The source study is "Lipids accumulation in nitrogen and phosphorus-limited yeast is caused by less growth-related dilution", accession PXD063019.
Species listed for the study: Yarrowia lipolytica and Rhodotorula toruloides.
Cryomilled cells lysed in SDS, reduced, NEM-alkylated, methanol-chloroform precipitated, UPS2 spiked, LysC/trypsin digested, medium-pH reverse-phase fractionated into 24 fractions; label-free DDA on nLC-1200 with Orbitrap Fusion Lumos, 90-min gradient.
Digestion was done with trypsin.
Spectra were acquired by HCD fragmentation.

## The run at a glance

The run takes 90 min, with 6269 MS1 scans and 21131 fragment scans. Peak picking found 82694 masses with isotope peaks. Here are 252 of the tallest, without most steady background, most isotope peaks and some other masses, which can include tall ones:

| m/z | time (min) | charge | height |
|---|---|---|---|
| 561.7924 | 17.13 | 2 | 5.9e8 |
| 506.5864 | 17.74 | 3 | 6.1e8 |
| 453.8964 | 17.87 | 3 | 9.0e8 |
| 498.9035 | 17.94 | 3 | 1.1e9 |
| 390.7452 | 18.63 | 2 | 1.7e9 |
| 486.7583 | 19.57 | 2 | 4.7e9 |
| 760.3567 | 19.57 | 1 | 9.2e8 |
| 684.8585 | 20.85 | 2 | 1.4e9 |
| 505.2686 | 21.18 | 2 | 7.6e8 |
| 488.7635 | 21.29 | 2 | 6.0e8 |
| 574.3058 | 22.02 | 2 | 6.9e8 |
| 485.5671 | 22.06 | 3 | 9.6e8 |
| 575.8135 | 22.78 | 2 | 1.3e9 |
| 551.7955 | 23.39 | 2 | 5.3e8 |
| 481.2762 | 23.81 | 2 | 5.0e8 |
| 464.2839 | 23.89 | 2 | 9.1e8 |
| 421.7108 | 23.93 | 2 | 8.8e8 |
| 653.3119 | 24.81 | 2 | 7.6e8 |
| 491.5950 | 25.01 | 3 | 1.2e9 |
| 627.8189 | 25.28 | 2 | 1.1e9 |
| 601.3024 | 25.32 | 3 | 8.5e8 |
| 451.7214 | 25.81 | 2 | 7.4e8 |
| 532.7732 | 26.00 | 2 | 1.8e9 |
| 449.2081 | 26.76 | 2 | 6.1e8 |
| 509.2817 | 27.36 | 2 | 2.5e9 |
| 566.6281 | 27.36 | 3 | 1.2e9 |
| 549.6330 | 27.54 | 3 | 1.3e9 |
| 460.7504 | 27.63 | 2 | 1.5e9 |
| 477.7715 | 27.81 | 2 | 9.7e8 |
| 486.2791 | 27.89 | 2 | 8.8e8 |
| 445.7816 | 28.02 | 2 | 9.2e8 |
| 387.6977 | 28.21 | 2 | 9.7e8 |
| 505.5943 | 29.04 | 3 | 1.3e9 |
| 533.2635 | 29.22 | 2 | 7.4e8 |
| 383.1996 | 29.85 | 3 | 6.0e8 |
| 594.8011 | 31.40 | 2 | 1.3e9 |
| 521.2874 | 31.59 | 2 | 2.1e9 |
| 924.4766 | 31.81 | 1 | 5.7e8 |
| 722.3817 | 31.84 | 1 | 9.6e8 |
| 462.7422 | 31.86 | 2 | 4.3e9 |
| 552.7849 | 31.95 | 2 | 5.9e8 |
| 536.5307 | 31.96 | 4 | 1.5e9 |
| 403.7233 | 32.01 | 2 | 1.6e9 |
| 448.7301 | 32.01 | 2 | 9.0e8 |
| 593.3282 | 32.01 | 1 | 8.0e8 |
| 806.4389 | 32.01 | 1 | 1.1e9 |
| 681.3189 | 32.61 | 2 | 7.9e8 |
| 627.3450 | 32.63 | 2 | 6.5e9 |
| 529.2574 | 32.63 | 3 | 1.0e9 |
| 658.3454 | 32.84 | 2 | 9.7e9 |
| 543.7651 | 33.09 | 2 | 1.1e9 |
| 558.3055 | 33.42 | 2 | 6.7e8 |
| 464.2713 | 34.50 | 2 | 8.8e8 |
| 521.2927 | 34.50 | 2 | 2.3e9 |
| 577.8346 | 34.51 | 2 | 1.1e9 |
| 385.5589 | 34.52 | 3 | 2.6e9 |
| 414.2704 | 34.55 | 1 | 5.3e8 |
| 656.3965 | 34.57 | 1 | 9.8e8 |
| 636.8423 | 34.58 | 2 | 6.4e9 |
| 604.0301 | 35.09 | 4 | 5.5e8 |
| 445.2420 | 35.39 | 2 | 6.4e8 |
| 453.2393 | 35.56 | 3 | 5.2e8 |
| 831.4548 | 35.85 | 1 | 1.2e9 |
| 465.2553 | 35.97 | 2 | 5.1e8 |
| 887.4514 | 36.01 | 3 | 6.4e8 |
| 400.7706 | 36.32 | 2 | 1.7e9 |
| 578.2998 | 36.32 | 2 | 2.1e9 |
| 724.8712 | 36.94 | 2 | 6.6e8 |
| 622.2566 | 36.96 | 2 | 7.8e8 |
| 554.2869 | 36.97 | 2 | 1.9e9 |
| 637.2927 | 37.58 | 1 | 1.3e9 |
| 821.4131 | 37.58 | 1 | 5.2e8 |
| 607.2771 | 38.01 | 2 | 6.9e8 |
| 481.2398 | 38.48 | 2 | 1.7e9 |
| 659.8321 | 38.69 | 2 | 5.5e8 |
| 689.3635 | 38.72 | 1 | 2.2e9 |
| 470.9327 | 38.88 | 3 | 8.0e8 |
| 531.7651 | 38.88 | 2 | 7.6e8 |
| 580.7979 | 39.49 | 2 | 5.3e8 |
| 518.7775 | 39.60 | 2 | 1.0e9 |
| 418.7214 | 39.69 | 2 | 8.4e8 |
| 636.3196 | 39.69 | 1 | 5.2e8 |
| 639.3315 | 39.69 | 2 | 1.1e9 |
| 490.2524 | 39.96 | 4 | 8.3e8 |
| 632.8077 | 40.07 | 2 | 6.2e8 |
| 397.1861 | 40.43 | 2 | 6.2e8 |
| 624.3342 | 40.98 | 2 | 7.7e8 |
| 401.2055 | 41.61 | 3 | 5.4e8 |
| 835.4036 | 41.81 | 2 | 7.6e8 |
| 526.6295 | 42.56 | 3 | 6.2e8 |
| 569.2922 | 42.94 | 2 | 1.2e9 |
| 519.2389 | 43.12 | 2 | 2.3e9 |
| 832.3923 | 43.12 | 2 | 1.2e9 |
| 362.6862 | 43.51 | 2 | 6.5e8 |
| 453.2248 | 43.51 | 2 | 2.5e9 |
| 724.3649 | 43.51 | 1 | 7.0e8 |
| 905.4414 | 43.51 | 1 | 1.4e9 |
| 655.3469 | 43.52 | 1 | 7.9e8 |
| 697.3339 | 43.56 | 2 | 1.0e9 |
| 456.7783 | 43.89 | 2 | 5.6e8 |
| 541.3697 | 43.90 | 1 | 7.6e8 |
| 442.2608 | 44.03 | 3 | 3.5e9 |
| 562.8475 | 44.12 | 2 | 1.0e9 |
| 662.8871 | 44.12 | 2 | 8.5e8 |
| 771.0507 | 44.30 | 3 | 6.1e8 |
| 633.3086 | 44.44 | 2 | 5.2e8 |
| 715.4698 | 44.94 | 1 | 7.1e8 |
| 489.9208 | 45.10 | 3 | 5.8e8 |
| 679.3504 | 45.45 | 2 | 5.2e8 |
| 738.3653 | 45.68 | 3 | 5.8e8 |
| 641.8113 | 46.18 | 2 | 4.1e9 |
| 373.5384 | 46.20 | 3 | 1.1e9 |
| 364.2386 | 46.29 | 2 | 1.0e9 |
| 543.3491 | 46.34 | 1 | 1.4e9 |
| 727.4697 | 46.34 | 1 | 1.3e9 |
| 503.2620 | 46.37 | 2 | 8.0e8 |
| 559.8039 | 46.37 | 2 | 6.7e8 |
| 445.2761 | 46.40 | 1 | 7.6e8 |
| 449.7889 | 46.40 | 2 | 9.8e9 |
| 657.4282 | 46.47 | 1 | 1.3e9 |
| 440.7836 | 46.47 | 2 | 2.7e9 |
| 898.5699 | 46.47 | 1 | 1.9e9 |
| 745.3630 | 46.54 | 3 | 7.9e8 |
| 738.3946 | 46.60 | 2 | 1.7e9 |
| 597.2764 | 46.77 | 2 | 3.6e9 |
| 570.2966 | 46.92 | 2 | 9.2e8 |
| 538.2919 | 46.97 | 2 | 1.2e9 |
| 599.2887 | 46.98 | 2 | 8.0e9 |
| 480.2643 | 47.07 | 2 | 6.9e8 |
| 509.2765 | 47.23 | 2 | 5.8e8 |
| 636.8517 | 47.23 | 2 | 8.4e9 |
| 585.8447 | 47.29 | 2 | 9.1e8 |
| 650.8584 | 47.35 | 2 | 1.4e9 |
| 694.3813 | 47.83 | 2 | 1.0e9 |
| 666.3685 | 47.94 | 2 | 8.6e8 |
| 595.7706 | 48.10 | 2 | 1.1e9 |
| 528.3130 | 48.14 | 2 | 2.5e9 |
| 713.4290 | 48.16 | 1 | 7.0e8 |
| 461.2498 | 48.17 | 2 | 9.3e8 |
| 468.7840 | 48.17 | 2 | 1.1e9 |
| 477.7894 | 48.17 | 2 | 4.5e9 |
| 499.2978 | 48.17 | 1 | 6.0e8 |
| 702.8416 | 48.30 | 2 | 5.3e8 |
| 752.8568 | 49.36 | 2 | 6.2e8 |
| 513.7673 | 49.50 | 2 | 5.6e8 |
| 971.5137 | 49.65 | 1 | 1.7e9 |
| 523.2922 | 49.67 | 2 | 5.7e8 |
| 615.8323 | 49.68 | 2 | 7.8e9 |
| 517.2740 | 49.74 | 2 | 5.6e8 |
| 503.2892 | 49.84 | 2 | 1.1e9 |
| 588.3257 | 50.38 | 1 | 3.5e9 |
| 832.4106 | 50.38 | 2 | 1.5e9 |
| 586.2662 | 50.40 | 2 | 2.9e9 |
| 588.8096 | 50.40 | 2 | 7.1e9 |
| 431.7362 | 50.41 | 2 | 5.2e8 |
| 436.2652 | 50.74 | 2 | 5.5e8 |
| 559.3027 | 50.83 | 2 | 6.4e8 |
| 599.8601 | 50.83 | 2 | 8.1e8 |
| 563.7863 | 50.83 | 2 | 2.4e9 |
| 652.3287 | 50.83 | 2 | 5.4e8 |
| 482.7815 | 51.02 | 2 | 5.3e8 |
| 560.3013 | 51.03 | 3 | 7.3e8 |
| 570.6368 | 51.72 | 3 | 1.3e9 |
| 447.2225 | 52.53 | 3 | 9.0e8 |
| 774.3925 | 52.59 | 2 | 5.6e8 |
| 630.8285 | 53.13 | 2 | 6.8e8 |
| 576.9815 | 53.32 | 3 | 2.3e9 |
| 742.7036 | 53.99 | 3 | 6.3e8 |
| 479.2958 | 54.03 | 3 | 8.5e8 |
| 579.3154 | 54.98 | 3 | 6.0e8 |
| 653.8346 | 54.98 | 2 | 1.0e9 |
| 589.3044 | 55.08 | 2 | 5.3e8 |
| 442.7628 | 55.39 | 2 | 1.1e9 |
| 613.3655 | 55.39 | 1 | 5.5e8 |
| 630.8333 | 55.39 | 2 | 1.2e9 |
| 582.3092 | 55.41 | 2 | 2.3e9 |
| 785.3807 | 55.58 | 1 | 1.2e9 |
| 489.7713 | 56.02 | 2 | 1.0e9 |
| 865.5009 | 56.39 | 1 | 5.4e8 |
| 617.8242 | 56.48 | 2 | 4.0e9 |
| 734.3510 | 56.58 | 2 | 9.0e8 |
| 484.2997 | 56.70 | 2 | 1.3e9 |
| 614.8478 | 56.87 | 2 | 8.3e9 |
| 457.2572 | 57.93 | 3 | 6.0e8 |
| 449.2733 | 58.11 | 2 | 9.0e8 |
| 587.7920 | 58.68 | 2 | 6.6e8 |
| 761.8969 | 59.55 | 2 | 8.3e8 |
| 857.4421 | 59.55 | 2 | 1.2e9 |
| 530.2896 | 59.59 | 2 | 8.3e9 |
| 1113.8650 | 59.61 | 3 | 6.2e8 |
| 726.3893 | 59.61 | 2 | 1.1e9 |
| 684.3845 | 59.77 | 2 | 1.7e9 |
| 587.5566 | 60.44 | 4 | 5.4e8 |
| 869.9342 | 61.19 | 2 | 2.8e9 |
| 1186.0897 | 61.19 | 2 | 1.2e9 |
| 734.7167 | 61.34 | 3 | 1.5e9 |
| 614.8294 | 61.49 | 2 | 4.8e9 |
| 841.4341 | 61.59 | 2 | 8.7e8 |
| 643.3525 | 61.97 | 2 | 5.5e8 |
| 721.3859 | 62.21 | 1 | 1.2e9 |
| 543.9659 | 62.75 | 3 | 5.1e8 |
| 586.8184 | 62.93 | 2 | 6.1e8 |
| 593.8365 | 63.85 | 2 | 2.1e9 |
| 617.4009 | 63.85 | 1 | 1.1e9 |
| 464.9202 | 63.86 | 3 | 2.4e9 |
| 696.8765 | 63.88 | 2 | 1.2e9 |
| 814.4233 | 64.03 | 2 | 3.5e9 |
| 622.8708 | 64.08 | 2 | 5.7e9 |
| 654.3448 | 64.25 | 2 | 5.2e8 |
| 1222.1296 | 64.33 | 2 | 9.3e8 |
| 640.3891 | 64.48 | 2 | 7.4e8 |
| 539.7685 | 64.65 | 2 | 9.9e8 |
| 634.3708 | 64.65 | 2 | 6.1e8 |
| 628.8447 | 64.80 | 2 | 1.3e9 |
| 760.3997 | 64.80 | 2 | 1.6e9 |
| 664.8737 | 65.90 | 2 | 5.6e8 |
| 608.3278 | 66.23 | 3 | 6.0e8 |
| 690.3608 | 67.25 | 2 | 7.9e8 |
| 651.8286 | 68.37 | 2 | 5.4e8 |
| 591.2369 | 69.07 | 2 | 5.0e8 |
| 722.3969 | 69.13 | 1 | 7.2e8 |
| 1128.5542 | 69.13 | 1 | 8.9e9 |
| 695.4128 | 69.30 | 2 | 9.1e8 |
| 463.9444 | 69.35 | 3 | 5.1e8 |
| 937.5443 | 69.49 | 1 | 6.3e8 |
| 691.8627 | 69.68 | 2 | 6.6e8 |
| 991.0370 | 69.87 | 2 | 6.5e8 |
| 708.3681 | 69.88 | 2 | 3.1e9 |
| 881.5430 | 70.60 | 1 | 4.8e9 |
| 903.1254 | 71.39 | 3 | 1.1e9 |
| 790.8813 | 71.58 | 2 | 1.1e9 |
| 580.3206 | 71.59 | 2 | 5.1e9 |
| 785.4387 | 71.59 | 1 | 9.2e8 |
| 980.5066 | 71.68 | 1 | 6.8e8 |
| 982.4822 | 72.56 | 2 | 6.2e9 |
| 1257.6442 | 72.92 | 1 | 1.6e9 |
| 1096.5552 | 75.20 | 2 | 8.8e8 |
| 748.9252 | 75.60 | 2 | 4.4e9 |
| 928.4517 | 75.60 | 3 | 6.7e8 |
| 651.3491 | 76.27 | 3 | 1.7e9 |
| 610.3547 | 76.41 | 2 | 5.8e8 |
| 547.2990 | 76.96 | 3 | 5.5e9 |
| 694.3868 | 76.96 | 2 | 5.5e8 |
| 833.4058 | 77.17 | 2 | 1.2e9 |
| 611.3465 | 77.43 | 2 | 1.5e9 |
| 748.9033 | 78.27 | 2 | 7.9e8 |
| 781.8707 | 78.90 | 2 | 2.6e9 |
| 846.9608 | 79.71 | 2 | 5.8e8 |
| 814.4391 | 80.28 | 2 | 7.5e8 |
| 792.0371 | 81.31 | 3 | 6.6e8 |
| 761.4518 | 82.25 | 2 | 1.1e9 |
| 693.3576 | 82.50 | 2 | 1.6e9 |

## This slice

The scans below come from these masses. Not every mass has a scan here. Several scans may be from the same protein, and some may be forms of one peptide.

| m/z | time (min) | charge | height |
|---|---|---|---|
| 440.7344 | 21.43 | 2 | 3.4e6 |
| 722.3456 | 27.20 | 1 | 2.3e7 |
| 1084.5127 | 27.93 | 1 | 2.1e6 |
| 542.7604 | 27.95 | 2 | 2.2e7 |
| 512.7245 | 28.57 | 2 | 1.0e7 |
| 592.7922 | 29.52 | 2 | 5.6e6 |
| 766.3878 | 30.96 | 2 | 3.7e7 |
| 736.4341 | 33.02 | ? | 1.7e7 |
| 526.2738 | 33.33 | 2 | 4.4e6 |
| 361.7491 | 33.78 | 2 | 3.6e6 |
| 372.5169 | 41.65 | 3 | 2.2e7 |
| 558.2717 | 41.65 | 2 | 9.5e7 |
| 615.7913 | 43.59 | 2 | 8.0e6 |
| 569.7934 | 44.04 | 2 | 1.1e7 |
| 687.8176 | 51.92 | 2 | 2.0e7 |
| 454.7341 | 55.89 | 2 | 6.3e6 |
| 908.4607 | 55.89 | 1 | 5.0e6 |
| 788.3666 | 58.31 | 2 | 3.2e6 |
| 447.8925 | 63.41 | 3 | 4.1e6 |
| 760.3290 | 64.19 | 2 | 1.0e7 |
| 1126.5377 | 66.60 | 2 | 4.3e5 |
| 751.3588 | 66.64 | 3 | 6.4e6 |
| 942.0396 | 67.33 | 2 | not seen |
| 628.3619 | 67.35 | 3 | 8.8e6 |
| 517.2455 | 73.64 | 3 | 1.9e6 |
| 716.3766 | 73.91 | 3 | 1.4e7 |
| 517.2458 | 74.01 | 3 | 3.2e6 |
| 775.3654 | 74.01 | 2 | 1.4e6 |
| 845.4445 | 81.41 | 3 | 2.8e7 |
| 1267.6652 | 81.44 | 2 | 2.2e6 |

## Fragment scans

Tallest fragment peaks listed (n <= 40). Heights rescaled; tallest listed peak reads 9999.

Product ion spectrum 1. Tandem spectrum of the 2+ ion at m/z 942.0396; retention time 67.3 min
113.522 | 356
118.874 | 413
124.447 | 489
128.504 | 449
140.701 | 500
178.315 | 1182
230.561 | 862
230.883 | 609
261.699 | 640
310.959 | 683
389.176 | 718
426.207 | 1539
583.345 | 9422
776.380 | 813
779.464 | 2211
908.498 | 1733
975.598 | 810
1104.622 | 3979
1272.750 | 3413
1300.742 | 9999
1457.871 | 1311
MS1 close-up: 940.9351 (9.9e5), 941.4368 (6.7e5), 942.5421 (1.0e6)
Interpretation: RGPDAVVAAAPVPVPPELK - 60%; or another sequence or form - 40%
From: BY PROTMAP: gi|472581915|gb|EMS19623.1| kinesin family member 20/23 [Rhodosporidium toruloides NP11] gi|647394960|emb|CDR36196.1| RHTO0S01e16358g1_1 [Rhodosporidium toruloides] (FGENESH: predicted gene_1.748, A0A0K3C8F1), if the peptide is right
What each peak is:
- 1300.74: b14+
- 583.35: y5+
- 1104.62: b12+
- 1272.75: a14+
- 779.46: y7+
- 908.50: b10+
- 426.21: b4+
- 1457.87: y15+
- 975.60: y9+

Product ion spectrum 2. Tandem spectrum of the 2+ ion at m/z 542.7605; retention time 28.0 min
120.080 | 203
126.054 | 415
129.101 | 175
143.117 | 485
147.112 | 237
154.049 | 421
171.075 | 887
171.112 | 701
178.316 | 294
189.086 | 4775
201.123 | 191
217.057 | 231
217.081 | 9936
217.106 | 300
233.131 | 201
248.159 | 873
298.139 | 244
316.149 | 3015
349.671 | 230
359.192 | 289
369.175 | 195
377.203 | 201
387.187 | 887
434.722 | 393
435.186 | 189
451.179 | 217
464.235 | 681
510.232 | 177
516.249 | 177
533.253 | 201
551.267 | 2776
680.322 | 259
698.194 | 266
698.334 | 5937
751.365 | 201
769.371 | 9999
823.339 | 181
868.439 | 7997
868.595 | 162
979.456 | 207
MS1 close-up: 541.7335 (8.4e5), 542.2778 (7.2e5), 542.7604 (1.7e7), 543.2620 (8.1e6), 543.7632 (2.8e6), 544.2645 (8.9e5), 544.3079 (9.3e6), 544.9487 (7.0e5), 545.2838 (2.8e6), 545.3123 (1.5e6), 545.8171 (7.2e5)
Interpretation: SEVAFSSETK - 99%
From: Calcium-transporting ATPase (FGENESH: predicted gene_2.457, A0A0K3C9U8)
What each peak is:
- 769.37: y7+
- 217.08: b2+
- 868.44: y8+
- 698.33: y6+
- 189.09: a2+
- 316.15: b3+
- 551.27: y5+
- 387.19: b4+
- 248.16: y2+
- 171.11: int(VA)
- 464.24: y4+
- 143.12: int(VA-CO)
- 434.72: y8++
- 359.19: y3-H2O+
- 680.32: y6-H2O+
- 298.14: b3-H2O+
- 147.11: y1+
- 349.67: y6++
- 451.18: int(FSSE)
- 120.08: F immonium
- 377.20: y3+
- 751.37: y7-H2O+
- 533.25: y5-H2O+
- 369.18: b4-H2O+
- 516.25: b5-H2O+
- 129.10: y1-H2O+

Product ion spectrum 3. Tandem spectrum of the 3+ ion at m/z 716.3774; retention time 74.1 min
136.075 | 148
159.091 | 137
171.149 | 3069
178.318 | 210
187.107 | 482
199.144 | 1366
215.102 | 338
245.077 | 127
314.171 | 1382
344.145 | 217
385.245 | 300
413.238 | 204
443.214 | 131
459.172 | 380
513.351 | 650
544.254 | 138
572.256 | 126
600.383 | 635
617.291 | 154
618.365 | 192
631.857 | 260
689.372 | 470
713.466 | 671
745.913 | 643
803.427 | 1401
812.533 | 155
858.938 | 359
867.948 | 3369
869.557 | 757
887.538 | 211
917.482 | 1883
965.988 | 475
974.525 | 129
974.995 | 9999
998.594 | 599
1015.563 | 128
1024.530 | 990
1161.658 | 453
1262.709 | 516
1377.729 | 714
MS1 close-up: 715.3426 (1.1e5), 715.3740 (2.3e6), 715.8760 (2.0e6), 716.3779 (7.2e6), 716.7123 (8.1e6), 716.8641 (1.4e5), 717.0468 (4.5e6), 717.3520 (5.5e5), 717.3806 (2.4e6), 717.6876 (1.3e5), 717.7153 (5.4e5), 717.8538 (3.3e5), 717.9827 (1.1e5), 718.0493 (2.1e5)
Interpretation: VVDVEDIDTYEGVLSPIRK - 99%
From: BY PROTMAP: gi|472581915|gb|EMS19623.1| kinesin family member 20/23 [Rhodosporidium toruloides NP11] gi|647394960|emb|CDR36196.1| RHTO0S01e16358g1_1 [Rhodosporidium toruloides] (FGENESH: predicted gene_1.748, A0A0K3C8F1)
What each peak is:
- 975.00: y17++
- 867.95: y15++
- 171.15: a2+
- 917.48: y16++
- 803.43: y14++
- 314.17: b3+
- 199.14: b2+
- 1024.53: y18++
- 869.56: y8+
- 1377.73: y12+
- 713.47: y6+
- 513.35: y4+
- 745.91: y13++
- 600.38: y5+
- 998.59: y9+
- 1262.71: y11+
- 187.11: int(VD-CO)
- 965.99: y17-H2O++
- 689.37: y12++
- 1161.66: y10+
- 459.17: int(DVED)
- 858.94: y15-H2O++
- 215.10: int(VD)
- 385.25: a4+
- 631.86: y11++
- 344.15: int(DVE)
- 413.24: b4+
- 812.53: y7+
- 136.08: Y immonium
- 443.21: int(VDVE)
- 245.08: int(ED)

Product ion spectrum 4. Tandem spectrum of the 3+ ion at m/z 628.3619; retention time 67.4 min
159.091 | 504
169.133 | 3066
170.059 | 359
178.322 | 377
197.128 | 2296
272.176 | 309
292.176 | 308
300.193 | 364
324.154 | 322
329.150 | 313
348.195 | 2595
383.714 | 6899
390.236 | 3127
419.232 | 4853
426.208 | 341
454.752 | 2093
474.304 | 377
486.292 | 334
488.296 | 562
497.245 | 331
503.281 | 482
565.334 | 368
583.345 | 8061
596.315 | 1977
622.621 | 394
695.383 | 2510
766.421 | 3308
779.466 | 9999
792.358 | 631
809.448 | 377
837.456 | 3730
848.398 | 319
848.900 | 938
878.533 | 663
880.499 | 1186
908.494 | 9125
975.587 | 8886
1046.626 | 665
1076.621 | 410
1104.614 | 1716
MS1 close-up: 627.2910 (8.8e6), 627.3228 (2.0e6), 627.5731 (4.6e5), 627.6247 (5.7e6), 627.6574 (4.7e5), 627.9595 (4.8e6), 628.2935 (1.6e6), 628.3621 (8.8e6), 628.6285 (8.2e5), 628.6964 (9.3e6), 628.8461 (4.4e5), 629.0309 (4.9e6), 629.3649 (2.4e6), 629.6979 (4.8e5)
Interpretation: RGPDAVVAAAPVPVPPELK - 99%
From: BY PROTMAP: gi|472581915|gb|EMS19623.1| kinesin family member 20/23 [Rhodosporidium toruloides NP11] gi|647394960|emb|CDR36196.1| RHTO0S01e16358g1_1 [Rhodosporidium toruloides] (FGENESH: predicted gene_1.748, A0A0K3C8F1)
What each peak is:
- 779.47: y7+
- 908.49: b10+
- 975.59: y9+
- 583.35: y5+
- 383.71: b8++
- 419.23: b9++
- 837.46: b9+
- 766.42: b8+
- 390.24: y7++
- 169.13: int(PV-CO)
- 348.20: b7++
- 695.38: b7+
- 197.13: int(PV)
- 454.75: b10++
- 596.32: b6+
- 1104.61: b12+
- 880.50: a10+
- 1046.63: y10+
- 878.53: y8+
- 488.30: y9++
- 503.28: b11++
- 1076.62: a12+
- 565.33: y5-H2O+
- 426.21: b4+
- 486.29: y4+
- 497.25: b5+
- 324.15: int(PPE)
- 292.18: y5++

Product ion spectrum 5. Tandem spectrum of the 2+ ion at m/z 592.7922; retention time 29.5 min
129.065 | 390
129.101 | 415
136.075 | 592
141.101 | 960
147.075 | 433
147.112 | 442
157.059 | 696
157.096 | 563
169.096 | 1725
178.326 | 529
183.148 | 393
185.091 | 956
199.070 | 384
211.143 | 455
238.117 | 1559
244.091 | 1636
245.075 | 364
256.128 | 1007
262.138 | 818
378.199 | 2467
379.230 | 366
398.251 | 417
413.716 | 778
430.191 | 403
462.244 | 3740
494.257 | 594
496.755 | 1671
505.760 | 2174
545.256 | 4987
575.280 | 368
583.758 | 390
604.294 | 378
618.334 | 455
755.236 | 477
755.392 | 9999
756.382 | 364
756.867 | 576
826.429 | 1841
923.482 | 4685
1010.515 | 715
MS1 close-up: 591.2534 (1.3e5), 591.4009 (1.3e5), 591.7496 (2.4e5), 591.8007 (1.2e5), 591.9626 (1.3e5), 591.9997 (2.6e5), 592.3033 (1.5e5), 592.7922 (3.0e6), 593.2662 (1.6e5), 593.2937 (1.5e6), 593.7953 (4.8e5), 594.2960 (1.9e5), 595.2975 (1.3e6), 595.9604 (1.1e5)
Interpretation: SSSPAPLPADDK - 99%
From: Calcium-transporting ATPase (FGENESH: predicted gene_2.457, A0A0K3C9U8)
What each peak is:
- 755.39: y7+
- 545.26: y5+
- 923.48: y9+
- 462.24: y9++
- 378.20: y7++
- 505.76: y10++
- 826.43: y8+
- 169.10: int(PA)
- 496.76: y10-H2O++
- 244.09: b3-H2O+
- 238.12: int(SPA-H2O)
- 256.13: int(SPA)
- 141.10: int(PA-CO)
- 185.09: int(SP)
- 262.14: y2+
- 413.72: y8++
- 1010.52: y10+
- 157.06: b2-H2O+
- 494.26: int(PLPAD)
- 157.10: int(SP-CO)
- 211.14: int(PL)
- 147.11: y1+
- 147.08: a2+
- 129.10: y1-H2O+
- 430.19: b5+
- 183.15: int(PL-CO)
- 379.23: int(PAPL)

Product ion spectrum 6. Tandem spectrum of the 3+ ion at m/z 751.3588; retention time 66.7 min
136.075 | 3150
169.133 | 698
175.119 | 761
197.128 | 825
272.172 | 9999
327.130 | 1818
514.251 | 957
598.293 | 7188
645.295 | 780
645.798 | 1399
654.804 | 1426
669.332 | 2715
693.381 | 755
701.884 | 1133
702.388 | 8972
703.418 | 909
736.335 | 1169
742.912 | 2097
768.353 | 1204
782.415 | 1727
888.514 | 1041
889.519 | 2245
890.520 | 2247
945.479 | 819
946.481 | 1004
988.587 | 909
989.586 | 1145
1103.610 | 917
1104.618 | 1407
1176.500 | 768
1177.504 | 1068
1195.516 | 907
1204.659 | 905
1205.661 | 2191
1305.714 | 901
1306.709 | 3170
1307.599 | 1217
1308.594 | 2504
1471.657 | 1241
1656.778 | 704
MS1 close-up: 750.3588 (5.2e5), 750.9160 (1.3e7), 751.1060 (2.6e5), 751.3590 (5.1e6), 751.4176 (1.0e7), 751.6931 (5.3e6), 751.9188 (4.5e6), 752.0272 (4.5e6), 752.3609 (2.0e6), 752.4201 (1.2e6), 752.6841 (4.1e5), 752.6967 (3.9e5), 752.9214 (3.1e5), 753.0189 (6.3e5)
Interpretation: ATTHLDEPC[Nethylmaleimide]TLYLAPGGDPR - 90%
From: SUI1 domain-containing protein (FGENESH: predicted gene_13.81, A0A0K3CPL3)
What each peak is:
- 272.17: y2+
- 598.29: y6+
- 136.08: Y immonium
- 669.33: y7+
- 327.13: int(PGGD)
- 782.42: y8+
- 1307.60: b11+
- 768.35: b7+
- 1177.50: b10-H2O+ M+1
- 945.48: y9+
- 645.30: b11-H2O++
- 1176.50: b10-H2O+
- 175.12: y1+

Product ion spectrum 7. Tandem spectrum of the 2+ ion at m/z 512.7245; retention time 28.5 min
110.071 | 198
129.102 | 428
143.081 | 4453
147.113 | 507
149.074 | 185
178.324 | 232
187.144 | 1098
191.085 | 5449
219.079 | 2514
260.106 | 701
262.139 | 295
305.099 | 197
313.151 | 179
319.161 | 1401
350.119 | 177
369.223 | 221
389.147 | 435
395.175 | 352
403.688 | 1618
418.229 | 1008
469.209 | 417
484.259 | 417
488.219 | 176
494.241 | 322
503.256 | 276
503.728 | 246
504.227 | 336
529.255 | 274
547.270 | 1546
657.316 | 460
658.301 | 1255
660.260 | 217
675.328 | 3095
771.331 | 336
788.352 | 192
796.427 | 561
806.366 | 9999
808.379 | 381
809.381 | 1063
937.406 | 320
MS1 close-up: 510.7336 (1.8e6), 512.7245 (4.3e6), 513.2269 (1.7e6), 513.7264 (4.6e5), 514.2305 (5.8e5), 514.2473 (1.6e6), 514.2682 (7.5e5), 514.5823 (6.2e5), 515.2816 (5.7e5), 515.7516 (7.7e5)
Interpretation: SMMQEVGDK - 99%
From: Calcium-transporting ATPase (FGENESH: predicted gene_2.457, A0A0K3C9U8)
What each peak is:
- 806.37: y7+
- 191.09: a2+
- 675.33: y6+
- 219.08: b2+
- 403.69: y7++
- 547.27: y5+
- 319.16: y3+
- 658.30: y6-NH3+
- 418.23: y4+
- 260.11: int(MQ)
- 147.11: y1+
- 657.32: y6-H2O+
- 389.15: int(MQE)
- 129.10: y1-H2O+
- 469.21: y8++
- 395.18: y7-NH3++
- 937.41: y8+
- 262.14: y2+
- 529.26: y5-H2O+
- 788.35: y7-H2O+
- 350.12: b3+
- 488.22: int(MQEV)

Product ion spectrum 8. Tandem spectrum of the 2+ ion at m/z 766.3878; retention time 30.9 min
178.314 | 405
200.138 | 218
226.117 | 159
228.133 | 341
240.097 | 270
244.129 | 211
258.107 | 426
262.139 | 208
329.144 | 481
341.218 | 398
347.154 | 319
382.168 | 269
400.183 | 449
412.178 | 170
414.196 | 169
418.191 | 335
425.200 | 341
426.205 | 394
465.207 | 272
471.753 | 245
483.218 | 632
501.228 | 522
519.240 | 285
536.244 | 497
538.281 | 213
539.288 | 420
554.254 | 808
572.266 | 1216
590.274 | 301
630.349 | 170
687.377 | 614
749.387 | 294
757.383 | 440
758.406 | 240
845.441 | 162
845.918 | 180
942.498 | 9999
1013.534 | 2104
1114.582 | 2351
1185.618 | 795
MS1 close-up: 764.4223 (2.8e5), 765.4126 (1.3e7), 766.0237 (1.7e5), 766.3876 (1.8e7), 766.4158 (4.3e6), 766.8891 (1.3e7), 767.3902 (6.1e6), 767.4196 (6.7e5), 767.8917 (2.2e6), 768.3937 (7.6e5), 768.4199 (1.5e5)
Interpretation: SSTAATAPSAGPSTGLR - 99%
From: BY PROTMAP: gi|472581915|gb|EMS19623.1| kinesin family member 20/23 [Rhodosporidium toruloides NP11] gi|647394960|emb|CDR36196.1| RHTO0S01e16358g1_1 [Rhodosporidium toruloides] (FGENESH: predicted gene_1.748, A0A0K3C8F1)
What each peak is:
- 942.50: y10+
- 1114.58: y12+
- 1013.53: y11+
- 572.27: b7-H2O+
- 1185.62: y13+
- 687.38: y7+
- 501.23: b6-H2O+
- 329.14: b4-H2O+
- 400.18: b5-H2O+
- 757.38: p-H2O++
- 258.11: b3-H2O+
- 418.19: b5+
- 347.15: b4+
- 590.27: b7+
- 519.24: b6+
- 471.75: y10++
- 758.41: y8+
- 244.13: int(TAA)
- 630.35: y6+
- 845.44: y9+
- 226.12: int(AGP)

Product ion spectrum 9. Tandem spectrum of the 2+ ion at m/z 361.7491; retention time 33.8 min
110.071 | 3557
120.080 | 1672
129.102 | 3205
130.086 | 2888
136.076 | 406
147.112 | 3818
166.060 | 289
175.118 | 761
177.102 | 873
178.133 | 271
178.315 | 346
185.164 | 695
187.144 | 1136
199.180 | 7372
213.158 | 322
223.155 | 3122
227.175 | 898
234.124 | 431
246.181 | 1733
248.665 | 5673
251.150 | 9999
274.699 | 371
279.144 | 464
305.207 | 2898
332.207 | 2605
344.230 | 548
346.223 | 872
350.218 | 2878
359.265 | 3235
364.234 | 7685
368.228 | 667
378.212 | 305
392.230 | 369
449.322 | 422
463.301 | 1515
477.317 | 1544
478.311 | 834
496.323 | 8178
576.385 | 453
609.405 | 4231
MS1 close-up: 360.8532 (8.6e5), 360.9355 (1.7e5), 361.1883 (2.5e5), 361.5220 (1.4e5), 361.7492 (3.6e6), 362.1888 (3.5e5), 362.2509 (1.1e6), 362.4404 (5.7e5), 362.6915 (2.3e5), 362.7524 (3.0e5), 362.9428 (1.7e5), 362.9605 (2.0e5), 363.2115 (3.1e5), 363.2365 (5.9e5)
Interpretation: not identified

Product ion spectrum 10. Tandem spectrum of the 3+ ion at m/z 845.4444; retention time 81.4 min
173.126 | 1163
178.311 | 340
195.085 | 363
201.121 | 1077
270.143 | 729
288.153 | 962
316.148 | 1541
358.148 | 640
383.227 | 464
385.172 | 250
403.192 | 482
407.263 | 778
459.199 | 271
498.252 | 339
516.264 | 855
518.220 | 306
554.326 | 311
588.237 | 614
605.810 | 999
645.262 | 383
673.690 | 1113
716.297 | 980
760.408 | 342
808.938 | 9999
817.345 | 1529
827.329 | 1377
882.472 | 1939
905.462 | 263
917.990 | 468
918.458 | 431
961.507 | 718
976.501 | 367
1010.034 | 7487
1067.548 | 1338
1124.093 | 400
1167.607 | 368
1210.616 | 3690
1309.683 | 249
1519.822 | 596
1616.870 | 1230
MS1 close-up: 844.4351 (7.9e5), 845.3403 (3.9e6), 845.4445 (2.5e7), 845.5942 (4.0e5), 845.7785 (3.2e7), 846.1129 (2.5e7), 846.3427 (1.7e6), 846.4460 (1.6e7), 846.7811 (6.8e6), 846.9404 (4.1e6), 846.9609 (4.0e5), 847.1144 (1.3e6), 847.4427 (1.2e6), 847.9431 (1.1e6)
Interpretation: SLSLDPSAFPPLVPHASTSSAPSLR - 99%
From: Phosphatidylethanolamine N-methyltransferase (FGENESH: predicted gene_13.185, A0A0K3CLF7)
What each peak is:
- 808.94: y16++
- 1010.03: y20++
- 1210.62: y12+
- 882.47: y17++
- 316.15: int(SLD)
- 1067.55: y21++
- 1616.87: y16+
- 173.13: a2+
- 201.12: b2+
- 605.81: y12++
- 288.15: b3+
- 516.26: b5+
- 407.26: int(PPLV)
- 270.14: b3-H2O+
- 961.51: y19++
- 1519.82: y15+
- 917.99: y18++
- 383.23: b4-H2O+
- 918.46: b9+
- 1124.09: y22++
- 1167.61: y23++
- 976.50: y10+
- 760.41: y15++
- 498.25: b5-H2O+
- 905.46: y9+
- 1309.68: y13+

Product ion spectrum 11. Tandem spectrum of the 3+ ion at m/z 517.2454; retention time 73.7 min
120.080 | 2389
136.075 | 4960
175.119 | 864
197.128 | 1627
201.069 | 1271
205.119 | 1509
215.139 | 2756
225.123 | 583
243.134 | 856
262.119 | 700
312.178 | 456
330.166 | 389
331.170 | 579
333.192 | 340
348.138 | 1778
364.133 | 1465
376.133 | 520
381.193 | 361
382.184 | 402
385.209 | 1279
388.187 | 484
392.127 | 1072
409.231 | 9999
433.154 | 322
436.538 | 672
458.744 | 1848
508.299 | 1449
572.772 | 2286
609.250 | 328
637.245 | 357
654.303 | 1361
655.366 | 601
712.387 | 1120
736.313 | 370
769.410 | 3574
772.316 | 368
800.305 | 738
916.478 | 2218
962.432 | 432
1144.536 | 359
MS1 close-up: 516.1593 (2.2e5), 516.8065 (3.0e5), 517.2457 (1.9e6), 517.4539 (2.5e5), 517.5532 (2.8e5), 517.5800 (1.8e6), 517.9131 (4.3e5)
Interpretation: ELYC[Nethylmaleimide]FGGFVPHR - 99%
From: FGENESH: predicted gene_8.483 protein (FGENESH: predicted gene_8.483, A0A0K3CJD2)
What each peak is:
- 409.23: y3+
- 136.08: Y immonium
- 769.41: y7+
- 215.14: a2+
- 120.08: F immonium
- 572.77: y9++
- 916.48: y8+
- 458.74: y8++
- 348.14: int(C[Nethylmaleimide]F-CO)
- 197.13: int(VP)
- 205.12: y3++
- 364.13: int(YC[Nethylmaleimide]-CO)
- 508.30: y4+
- 654.30: y10++
- 385.21: y7++
- 712.39: y6+
- 392.13: int(YC[Nethylmaleimide])
- 175.12: y1+
- 243.13: b2+
- 262.12: int(FGG)
- 436.54: y10+++
- 655.37: y5+
- 225.12: b2-H2O+
- 376.13: int(C[Nethylmaleimide]F)
- 388.19: b3-H2O+
- 312.18: y2+
- 382.18: y9+++
- 1144.54: y9+
- 433.15: int(C[Nethylmaleimide]FG)

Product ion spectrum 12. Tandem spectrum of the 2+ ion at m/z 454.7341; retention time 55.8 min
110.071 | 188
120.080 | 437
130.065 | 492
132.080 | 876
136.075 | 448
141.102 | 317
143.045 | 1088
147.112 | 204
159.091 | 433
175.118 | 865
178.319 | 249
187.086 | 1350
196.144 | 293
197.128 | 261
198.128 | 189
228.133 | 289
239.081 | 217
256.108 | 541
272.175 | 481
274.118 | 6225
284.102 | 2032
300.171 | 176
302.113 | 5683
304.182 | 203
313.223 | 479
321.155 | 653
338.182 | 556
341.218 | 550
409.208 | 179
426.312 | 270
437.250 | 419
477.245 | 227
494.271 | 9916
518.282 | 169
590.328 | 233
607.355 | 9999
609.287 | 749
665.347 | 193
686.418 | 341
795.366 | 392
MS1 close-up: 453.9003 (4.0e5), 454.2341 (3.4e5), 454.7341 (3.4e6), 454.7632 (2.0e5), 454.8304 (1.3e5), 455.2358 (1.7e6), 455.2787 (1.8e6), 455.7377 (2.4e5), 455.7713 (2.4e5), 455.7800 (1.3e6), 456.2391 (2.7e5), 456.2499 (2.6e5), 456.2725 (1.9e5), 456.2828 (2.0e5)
Interpretation: DWIGVYR - 99%
From: Phosphatidylethanolamine N-methyltransferase (FGENESH: predicted gene_13.185, A0A0K3CLF7)
What each peak is:
- 607.36: y5+
- 494.27: y4+
- 274.12: a2+
- 302.11: b2+
- 284.10: b2-H2O+
- 175.12: y1+
- 321.16: y2-NH3+
- 338.18: y2+
- 272.18: int(WI-CO)
- 136.08: Y immonium
- 159.09: W immonium
- 437.25: y3+
- 590.33: y5-NH3+
- 477.25: y4-NH3+
- 304.18: y5++
- 300.17: int(WI)

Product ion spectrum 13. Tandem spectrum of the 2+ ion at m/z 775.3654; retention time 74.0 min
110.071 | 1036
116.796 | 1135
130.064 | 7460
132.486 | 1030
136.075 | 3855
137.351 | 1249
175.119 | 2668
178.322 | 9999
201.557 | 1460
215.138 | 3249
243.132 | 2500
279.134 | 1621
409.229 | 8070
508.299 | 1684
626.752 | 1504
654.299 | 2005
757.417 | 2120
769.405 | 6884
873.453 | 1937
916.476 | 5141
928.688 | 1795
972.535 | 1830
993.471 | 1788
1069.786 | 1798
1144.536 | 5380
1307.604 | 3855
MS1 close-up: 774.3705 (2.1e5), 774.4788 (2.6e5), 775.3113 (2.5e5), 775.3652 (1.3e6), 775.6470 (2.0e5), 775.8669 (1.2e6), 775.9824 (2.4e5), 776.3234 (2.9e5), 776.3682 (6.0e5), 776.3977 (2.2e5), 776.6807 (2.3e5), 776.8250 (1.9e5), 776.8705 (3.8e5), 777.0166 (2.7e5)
Same neutral mass as scan 11, at another charge and at about the same time. Recurring here: that scan's b2+, y1+, y3+, y4+, y7+, y8+, y9+ and y10++.
Interpretation: ELYC[Nethylmaleimide]FGGFVPHR - 99%
From: FGENESH: predicted gene_8.483 protein (FGENESH: predicted gene_8.483, A0A0K3CJD2)
What each peak is:
- 409.23: y3+
- 769.41: y7+
- 1144.54: y9+
- 916.48: y8+
- 136.08: Y immonium
- 1307.60: y10+
- 215.14: a2+
- 175.12: y1+
- 243.13: b2+
- 654.30: y10++
- 508.30: y4+
- 110.07: H immonium

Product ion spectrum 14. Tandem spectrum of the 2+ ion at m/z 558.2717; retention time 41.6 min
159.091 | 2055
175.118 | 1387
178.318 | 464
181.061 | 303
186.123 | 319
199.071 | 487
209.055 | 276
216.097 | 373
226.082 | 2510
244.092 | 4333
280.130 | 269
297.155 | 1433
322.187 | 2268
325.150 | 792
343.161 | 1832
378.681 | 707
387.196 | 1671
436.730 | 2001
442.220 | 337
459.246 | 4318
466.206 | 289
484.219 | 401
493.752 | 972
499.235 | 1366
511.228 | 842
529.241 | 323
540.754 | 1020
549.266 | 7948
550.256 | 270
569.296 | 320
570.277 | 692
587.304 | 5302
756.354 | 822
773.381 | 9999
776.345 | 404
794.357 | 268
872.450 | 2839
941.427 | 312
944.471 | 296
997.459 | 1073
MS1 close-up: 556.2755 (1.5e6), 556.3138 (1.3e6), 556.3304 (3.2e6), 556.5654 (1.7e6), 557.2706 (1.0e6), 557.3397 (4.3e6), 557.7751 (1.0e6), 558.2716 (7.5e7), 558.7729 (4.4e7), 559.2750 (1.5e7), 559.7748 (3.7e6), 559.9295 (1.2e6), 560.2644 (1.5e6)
Interpretation: ENVWQHFR - 99%
From: BY PROTMAP: gi|472580382|gb|EMS18189.1| NADH-ubiquinone oxidoreductase subunit [Rhodosporidium toruloides NP11] gi|647402912|emb|CDR49098.1| RHTO0S23e00584g1_1 [Rhodosporidium toruloides] (FGENESH: predicted gene_1.72, A0A0K3CAN4)
What each peak is:
- 773.38: y5+
- 549.27: p-H2O++
- 587.30: y4+
- 244.09: b2+
- 459.25: y3+
- 872.45: y6+
- 226.08: b2-H2O+
- 322.19: y2+
- 159.09: W immonium
- 436.73: y6++
- 343.16: b3+
- 387.20: y5++
- 175.12: y1+
- 493.75: y7++
- 511.23: b4-H2O+
- 756.35: y5-NH3+
- 325.15: b3-H2O+
- 378.68: y5-NH3++
- 570.28: y4-NH3+
- 776.35: b6-H2O+
- 216.10: a2+
- 442.22: y3-NH3+
- 529.24: b4+
- 569.30: y4-H2O+
- 941.43: b7+
- 794.36: b6+

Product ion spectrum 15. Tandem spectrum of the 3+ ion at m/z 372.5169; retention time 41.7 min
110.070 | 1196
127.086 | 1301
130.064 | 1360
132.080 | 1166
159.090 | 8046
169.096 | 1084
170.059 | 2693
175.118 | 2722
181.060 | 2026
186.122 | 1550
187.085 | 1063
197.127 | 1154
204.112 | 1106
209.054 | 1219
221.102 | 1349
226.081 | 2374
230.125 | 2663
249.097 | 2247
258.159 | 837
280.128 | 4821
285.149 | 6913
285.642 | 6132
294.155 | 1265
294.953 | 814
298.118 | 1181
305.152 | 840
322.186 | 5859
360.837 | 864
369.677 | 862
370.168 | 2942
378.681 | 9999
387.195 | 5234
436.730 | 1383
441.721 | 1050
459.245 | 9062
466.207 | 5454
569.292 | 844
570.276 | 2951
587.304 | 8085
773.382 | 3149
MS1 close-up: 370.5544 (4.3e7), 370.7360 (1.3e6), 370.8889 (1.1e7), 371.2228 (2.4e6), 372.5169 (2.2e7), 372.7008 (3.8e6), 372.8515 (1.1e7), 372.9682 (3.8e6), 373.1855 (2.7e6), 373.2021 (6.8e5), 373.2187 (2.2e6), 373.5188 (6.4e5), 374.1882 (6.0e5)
The same neutral mass as scan 14, in a different charge state and at about the same time. Recurring here: that scan's y1+, y2+, y3+, y4+, y5+, y5++ and y6++.
Interpretation: ENVWQHFR - 99%
From: BY PROTMAP: gi|472580382|gb|EMS18189.1| NADH-ubiquinone oxidoreductase subunit [Rhodosporidium toruloides NP11] gi|647402912|emb|CDR49098.1| RHTO0S23e00584g1_1 [Rhodosporidium toruloides] (FGENESH: predicted gene_1.72, A0A0K3CAN4)
What each peak is:
- 378.68: y5-NH3++
- 459.25: y3+
- 587.30: y4+
- 159.09: W immonium
- 285.64: y4-NH3++
- 322.19: y2+
- 387.20: y5++
- 773.38: y5+
- 570.28: y4-NH3+
- 175.12: y1+
- 230.13: y3++
- 226.08: b2-H2O+
- 436.73: y6++
- 294.16: y4++
- 110.07: H immonium
- 569.29: y4-H2O+

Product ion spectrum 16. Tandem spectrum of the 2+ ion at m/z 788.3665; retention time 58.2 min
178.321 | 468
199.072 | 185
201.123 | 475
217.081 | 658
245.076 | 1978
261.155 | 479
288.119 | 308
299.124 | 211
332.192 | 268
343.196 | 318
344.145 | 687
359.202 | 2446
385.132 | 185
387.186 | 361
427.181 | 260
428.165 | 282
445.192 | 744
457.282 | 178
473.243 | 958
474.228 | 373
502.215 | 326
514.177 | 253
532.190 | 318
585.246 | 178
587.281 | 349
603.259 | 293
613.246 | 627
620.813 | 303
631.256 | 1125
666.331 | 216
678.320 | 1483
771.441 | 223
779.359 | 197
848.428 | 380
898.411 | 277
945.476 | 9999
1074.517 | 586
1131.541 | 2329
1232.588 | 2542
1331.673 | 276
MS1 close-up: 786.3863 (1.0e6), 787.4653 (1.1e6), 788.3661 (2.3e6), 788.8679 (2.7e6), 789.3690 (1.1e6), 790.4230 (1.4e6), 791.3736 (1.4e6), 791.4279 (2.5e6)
Interpretation: N[Deamidated]EVTGEPGIGFDPSR - 98%
From: Uncharacterized protein (FGENESH: predicted gene_2.80, A0A0K3C961)
What each peak is:
- 945.48: y9+
- 1232.59: y12+
- 359.20: y3+
- 1131.54: y11+
- 245.08: b2+
- 678.32: y6+
- 631.26: b6+
- 473.24: y9++
- 445.19: b4+
- 344.15: b3+
- 217.08: a2+
- 613.25: b6-H2O+
- 1074.52: y10+
- 201.12: int(VT)
- 848.43: y8+
- 474.23: y4+
- 387.19: int(EVTG)
- 587.28: int(PGIGFD)
- 502.22: b5+
- 288.12: int(TGE)
- 603.26: a6+
- 428.17: b4-NH3+
- 898.41: b9+
- 427.18: b4-H2O+
- 666.33: y13++
- 779.36: p-H2O++

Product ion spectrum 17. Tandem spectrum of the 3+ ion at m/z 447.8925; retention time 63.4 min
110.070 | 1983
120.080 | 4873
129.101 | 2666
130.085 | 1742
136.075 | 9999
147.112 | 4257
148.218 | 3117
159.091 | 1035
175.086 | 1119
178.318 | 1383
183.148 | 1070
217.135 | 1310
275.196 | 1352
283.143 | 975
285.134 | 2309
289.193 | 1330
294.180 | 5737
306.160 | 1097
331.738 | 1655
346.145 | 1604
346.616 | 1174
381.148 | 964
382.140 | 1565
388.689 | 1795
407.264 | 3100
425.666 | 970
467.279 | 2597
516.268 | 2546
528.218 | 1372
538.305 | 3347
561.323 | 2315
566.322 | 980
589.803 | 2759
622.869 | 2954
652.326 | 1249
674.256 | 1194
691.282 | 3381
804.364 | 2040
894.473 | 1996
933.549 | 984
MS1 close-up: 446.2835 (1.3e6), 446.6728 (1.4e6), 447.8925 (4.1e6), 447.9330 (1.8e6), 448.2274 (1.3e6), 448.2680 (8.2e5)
Interpretation: YFHQDLMIFK - 99%
From: Phosphatidylethanolamine N-methyltransferase (FGENESH: predicted gene_13.185, A0A0K3CLF7)
What each peak is:
- 136.08: Y immonium
- 294.18: y2+
- 120.08: F immonium
- 147.11: y1+
- 691.28: b5+
- 538.31: y4+
- 407.26: y3+
- 589.80: y9++
- 129.10: y1-H2O+
- 516.27: y8++
- 285.13: int(FH)
- 804.36: b6+
- 894.47: y7+
- 110.07: H immonium
- 130.09: y1-NH3+
- 346.15: b5++
- 528.22: int(FHQD)
- 674.26: b5-NH3+
- 283.14: a2+
- 381.15: int(HQD)

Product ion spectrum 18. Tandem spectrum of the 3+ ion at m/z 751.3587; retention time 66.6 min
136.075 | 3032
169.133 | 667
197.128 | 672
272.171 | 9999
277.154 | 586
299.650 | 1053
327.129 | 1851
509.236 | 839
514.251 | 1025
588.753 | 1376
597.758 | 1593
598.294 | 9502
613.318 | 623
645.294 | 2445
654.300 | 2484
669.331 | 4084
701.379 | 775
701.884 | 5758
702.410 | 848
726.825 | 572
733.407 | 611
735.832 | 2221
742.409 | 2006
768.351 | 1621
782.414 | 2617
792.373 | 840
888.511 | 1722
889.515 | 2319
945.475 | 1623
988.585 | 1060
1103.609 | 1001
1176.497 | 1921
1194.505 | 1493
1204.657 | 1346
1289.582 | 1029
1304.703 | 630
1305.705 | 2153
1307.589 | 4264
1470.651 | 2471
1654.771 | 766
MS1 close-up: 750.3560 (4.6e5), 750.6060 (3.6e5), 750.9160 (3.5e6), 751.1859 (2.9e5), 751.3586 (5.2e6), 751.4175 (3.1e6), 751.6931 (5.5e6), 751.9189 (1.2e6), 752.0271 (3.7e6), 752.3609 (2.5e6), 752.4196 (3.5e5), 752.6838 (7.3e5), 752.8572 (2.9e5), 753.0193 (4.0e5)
Same precursor as scan 6 and at about the same time. The peaks in common include scan 6's b7+, b11+, y2+, y6+, y7+, y8+ and y9+.
Interpretation: ATTHLDEPC[Nethylmaleimide]TLYLAPGGDPR - 90%
From: SUI1 domain-containing protein (FGENESH: predicted gene_13.81, A0A0K3CPL3)
What each peak is:
- 272.17: y2+
- 598.29: y6+
- 1307.59: b11+
- 669.33: y7+
- 136.08: Y immonium
- 782.41: y8+
- 654.30: b11++
- 1470.65: b12+
- 645.29: b11-H2O++
- 735.83: b12++
- 1176.50: b10-H2O+
- 327.13: int(PGGD)
- 945.48: y9+
- 768.35: b7+
- 597.76: b10++
- 1194.51: b10+
- 588.75: b10-H2O++
- 299.65: y6++
- 1289.58: b11-H2O+
- 792.37: b13++
- 1654.77: b14+
- 277.15: int(LY)
- 726.83: b12-H2O++
Looks chimeric with: VPTTDVSVVDLTVR/2 at m/z 750.92, with b2+ 197.13, b5+ 514.25, b6+ 613.32, y6+ 702.41, y8+ 888.51, y12+ 1304.70

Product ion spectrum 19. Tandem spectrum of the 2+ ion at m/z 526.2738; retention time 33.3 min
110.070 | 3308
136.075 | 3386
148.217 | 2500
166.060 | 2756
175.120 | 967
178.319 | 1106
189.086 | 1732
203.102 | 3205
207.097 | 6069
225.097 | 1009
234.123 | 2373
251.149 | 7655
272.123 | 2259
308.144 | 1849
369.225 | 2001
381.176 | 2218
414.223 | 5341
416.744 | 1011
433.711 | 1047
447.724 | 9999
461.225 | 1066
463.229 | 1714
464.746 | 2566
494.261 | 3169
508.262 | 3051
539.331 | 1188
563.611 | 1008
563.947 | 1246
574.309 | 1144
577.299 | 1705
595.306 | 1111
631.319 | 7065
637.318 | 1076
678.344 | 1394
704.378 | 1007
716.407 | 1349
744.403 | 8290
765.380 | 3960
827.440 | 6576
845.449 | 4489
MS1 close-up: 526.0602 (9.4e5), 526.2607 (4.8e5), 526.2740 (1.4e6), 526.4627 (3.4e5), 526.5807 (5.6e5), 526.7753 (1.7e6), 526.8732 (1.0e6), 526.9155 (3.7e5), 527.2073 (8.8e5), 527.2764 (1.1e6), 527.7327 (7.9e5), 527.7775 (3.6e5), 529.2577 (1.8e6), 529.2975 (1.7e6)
Interpretation: IHPDPAITTS - 99%
From: Protein HIR (FGENESH: predicted gene_6.533, A0A0K3CGS3)
What each peak is:
- 744.40: b7+
- 251.15: b2+
- 631.32: b6+
- 827.44: b8-H2O+
- 207.10: y2+
- 414.22: b8-H2O++
- 845.45: b8+
- 110.07: H immonium
- 203.10: int(TT)
- 494.26: int(PDPAI)
- 464.75: b9-H2O++
- 381.18: int(PDPA)
- 308.14: y3+
- 189.09: y2-H2O+
- 463.23: b4+
- 716.41: a7+
- 595.31: int(PDPAIT)

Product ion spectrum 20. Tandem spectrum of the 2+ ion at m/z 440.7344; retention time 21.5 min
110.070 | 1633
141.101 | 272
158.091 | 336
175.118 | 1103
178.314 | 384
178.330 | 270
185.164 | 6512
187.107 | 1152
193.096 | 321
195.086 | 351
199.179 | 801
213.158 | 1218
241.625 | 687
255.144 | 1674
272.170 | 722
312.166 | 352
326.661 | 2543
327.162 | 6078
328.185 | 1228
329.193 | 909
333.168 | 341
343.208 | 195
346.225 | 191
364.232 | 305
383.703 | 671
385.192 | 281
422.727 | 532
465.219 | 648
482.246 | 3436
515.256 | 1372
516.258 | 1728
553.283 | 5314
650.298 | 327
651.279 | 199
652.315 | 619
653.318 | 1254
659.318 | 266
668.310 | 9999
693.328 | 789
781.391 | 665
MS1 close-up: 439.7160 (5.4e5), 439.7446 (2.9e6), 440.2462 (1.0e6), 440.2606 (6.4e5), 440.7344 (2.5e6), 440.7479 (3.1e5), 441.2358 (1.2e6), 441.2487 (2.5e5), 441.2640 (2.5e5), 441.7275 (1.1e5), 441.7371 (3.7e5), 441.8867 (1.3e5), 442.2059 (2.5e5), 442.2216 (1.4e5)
Interpretation: unknown

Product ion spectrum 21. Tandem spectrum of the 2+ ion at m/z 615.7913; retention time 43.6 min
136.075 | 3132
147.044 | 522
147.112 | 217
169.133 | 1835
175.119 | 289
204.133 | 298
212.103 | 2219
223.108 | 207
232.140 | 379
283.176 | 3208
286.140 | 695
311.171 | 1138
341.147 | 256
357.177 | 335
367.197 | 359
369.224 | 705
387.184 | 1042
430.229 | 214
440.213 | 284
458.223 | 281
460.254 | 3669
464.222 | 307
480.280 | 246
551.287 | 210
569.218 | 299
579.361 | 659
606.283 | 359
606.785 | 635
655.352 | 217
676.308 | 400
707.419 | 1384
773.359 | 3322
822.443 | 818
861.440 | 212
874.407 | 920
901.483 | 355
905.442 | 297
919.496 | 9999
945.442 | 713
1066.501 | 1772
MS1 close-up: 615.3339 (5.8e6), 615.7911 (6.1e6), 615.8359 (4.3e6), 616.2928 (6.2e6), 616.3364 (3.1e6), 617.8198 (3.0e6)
Interpretation: DGLATPPTMN[Deamidated]GR - 85%; or another sequence or form - 15%
From: Phosphatidylethanolamine N-methyltransferase (FGENESH: predicted gene_13.185, A0A0K3CLF7)
What each peak is:
- 773.36: y7+
- 387.18: y7++
- 874.41: y8+
- 945.44: y9+
- 286.14: b3+
- 606.79: p-H2O++
- 676.31: y6+
- 232.14: y2+
- 367.20: int(ATPP)
- 357.18: b4+
- 464.22: y9-H2O++
- 175.12: y1+
- 440.21: b5-H2O+
- 458.22: b5+
- 430.23: a5+

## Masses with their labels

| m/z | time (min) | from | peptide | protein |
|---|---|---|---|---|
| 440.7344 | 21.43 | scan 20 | not assigned | - |
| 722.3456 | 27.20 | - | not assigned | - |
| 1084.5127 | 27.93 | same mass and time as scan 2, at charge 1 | SEVAFSSETK | Calcium-transporting ATPase (A0A0K3C9U8) |
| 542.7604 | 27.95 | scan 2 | SEVAFSSETK | Calcium-transporting ATPase (A0A0K3C9U8) |
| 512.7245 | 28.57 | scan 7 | SMMQEVGDK | Calcium-transporting ATPase (A0A0K3C9U8) |
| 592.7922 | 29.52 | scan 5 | SSSPAPLPADDK | Calcium-transporting ATPase (A0A0K3C9U8) |
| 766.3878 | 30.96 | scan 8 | SSTAATAPSAGPSTGLR | BY PROTMAP: gi|472581915|gb|EMS19623.1| kinesin family member 20/23 [Rhodosporidium toruloides NP11] gi|647394960|emb|CDR36196.1| RHTO0S01e16358g1_1 [Rhodosporidium toruloides] (A0A0K3C8F1) |
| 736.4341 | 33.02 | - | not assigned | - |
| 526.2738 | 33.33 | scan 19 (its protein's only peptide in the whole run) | IHPDPAITTS | Protein HIR (A0A0K3CGS3) (rests on one peptide) |
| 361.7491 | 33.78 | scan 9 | not assigned | - |
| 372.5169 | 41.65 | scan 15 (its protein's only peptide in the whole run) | ENVWQHFR | BY PROTMAP: gi|472580382|gb|EMS18189.1| NADH-ubiquinone oxidoreductase subunit [Rhodosporidium toruloides NP11] gi|647402912|emb|CDR49098.1| RHTO0S23e00584g1_1 [Rhodosporidium toruloides] (A0A0K3CAN4) (rests on one peptide) |
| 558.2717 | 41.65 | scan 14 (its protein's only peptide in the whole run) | ENVWQHFR | BY PROTMAP: gi|472580382|gb|EMS18189.1| NADH-ubiquinone oxidoreductase subunit [Rhodosporidium toruloides NP11] gi|647402912|emb|CDR49098.1| RHTO0S23e00584g1_1 [Rhodosporidium toruloides] (A0A0K3CAN4) (rests on one peptide) |
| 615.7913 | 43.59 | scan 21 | DGLATPPTMN[Deamidated]GR | Phosphatidylethanolamine N-methyltransferase (A0A0K3CLF7) |
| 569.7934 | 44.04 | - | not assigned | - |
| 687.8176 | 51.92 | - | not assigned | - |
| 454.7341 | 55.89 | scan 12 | DWIGVYR | Phosphatidylethanolamine N-methyltransferase (A0A0K3CLF7) |
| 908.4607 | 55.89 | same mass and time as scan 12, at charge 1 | DWIGVYR | Phosphatidylethanolamine N-methyltransferase (A0A0K3CLF7) |
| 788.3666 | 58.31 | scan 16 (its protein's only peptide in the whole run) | N[Deamidated]EVTGEPGIGFDPSR | Uncharacterized protein (A0A0K3C961) (rests on one peptide) |
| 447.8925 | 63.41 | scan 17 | YFHQDLMIFK | Phosphatidylethanolamine N-methyltransferase (A0A0K3CLF7) |
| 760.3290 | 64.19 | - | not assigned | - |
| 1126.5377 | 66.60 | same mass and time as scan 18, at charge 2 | ATTHLDEPC[Nethylmaleimide]TLYLAPGGDPR | SUI1 domain-containing protein (A0A0K3CPL3) |
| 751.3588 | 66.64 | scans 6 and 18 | ATTHLDEPC[Nethylmaleimide]TLYLAPGGDPR | SUI1 domain-containing protein (A0A0K3CPL3) |
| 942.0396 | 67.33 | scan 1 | RGPDAVVAAAPVPVPPELK (uncertain) | BY PROTMAP: gi|472581915|gb|EMS19623.1| kinesin family member 20/23 [Rhodosporidium toruloides NP11] gi|647394960|emb|CDR36196.1| RHTO0S01e16358g1_1 [Rhodosporidium toruloides] (A0A0K3C8F1), if the peptide is right |
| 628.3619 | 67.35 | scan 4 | RGPDAVVAAAPVPVPPELK | BY PROTMAP: gi|472581915|gb|EMS19623.1| kinesin family member 20/23 [Rhodosporidium toruloides NP11] gi|647394960|emb|CDR36196.1| RHTO0S01e16358g1_1 [Rhodosporidium toruloides] (A0A0K3C8F1) |
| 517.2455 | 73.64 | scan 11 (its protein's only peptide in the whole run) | ELYC[Nethylmaleimide]FGGFVPHR | FGENESH: predicted gene_8.483 protein (A0A0K3CJD2) (rests on one peptide) |
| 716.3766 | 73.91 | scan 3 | VVDVEDIDTYEGVLSPIRK | BY PROTMAP: gi|472581915|gb|EMS19623.1| kinesin family member 20/23 [Rhodosporidium toruloides NP11] gi|647394960|emb|CDR36196.1| RHTO0S01e16358g1_1 [Rhodosporidium toruloides] (A0A0K3C8F1) |
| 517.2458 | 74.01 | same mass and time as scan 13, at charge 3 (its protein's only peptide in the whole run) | ELYC[Nethylmaleimide]FGGFVPHR | FGENESH: predicted gene_8.483 protein (A0A0K3CJD2) (rests on one peptide) |
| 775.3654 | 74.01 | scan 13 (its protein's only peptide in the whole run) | ELYC[Nethylmaleimide]FGGFVPHR | FGENESH: predicted gene_8.483 protein (A0A0K3CJD2) (rests on one peptide) |
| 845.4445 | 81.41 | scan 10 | SLSLDPSAFPPLVPHASTSSAPSLR | Phosphatidylethanolamine N-methyltransferase (A0A0K3CLF7) |
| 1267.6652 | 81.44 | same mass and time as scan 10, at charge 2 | SLSLDPSAFPPLVPHASTSSAPSLR | Phosphatidylethanolamine N-methyltransferase (A0A0K3CLF7) |

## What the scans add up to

- Scans 2, 5 and 7: 3 peptides of Calcium-transporting ATPase (FGENESH: predicted gene_2.457, A0A0K3C9U8). These scans cover residues 32-43, 355-363 and 546-555 of its 1014 residues.
- Scans 3, 4 and 8: 3 peptides of BY PROTMAP: gi|472581915|gb|EMS19623.1| kinesin family member 20/23 [Rhodosporidium toruloides NP11] gi|647394960|emb|CDR36196.1| RHTO0S01e16358g1_1 [Rhodosporidium toruloides] (FGENESH: predicted gene_1.748, A0A0K3C8F1). These scans cover residues 11-27, 651-669 and 1057-1075 of its 1084 residues. Scan 1 may belong here too.
- Scans 10, 12, 17 and 21: 4 peptides of Phosphatidylethanolamine N-methyltransferase (FGENESH: predicted gene_13.185, A0A0K3CLF7). These scans cover residues 368-379, 410-419, 753-777 and 798-804 of its 1055 residues.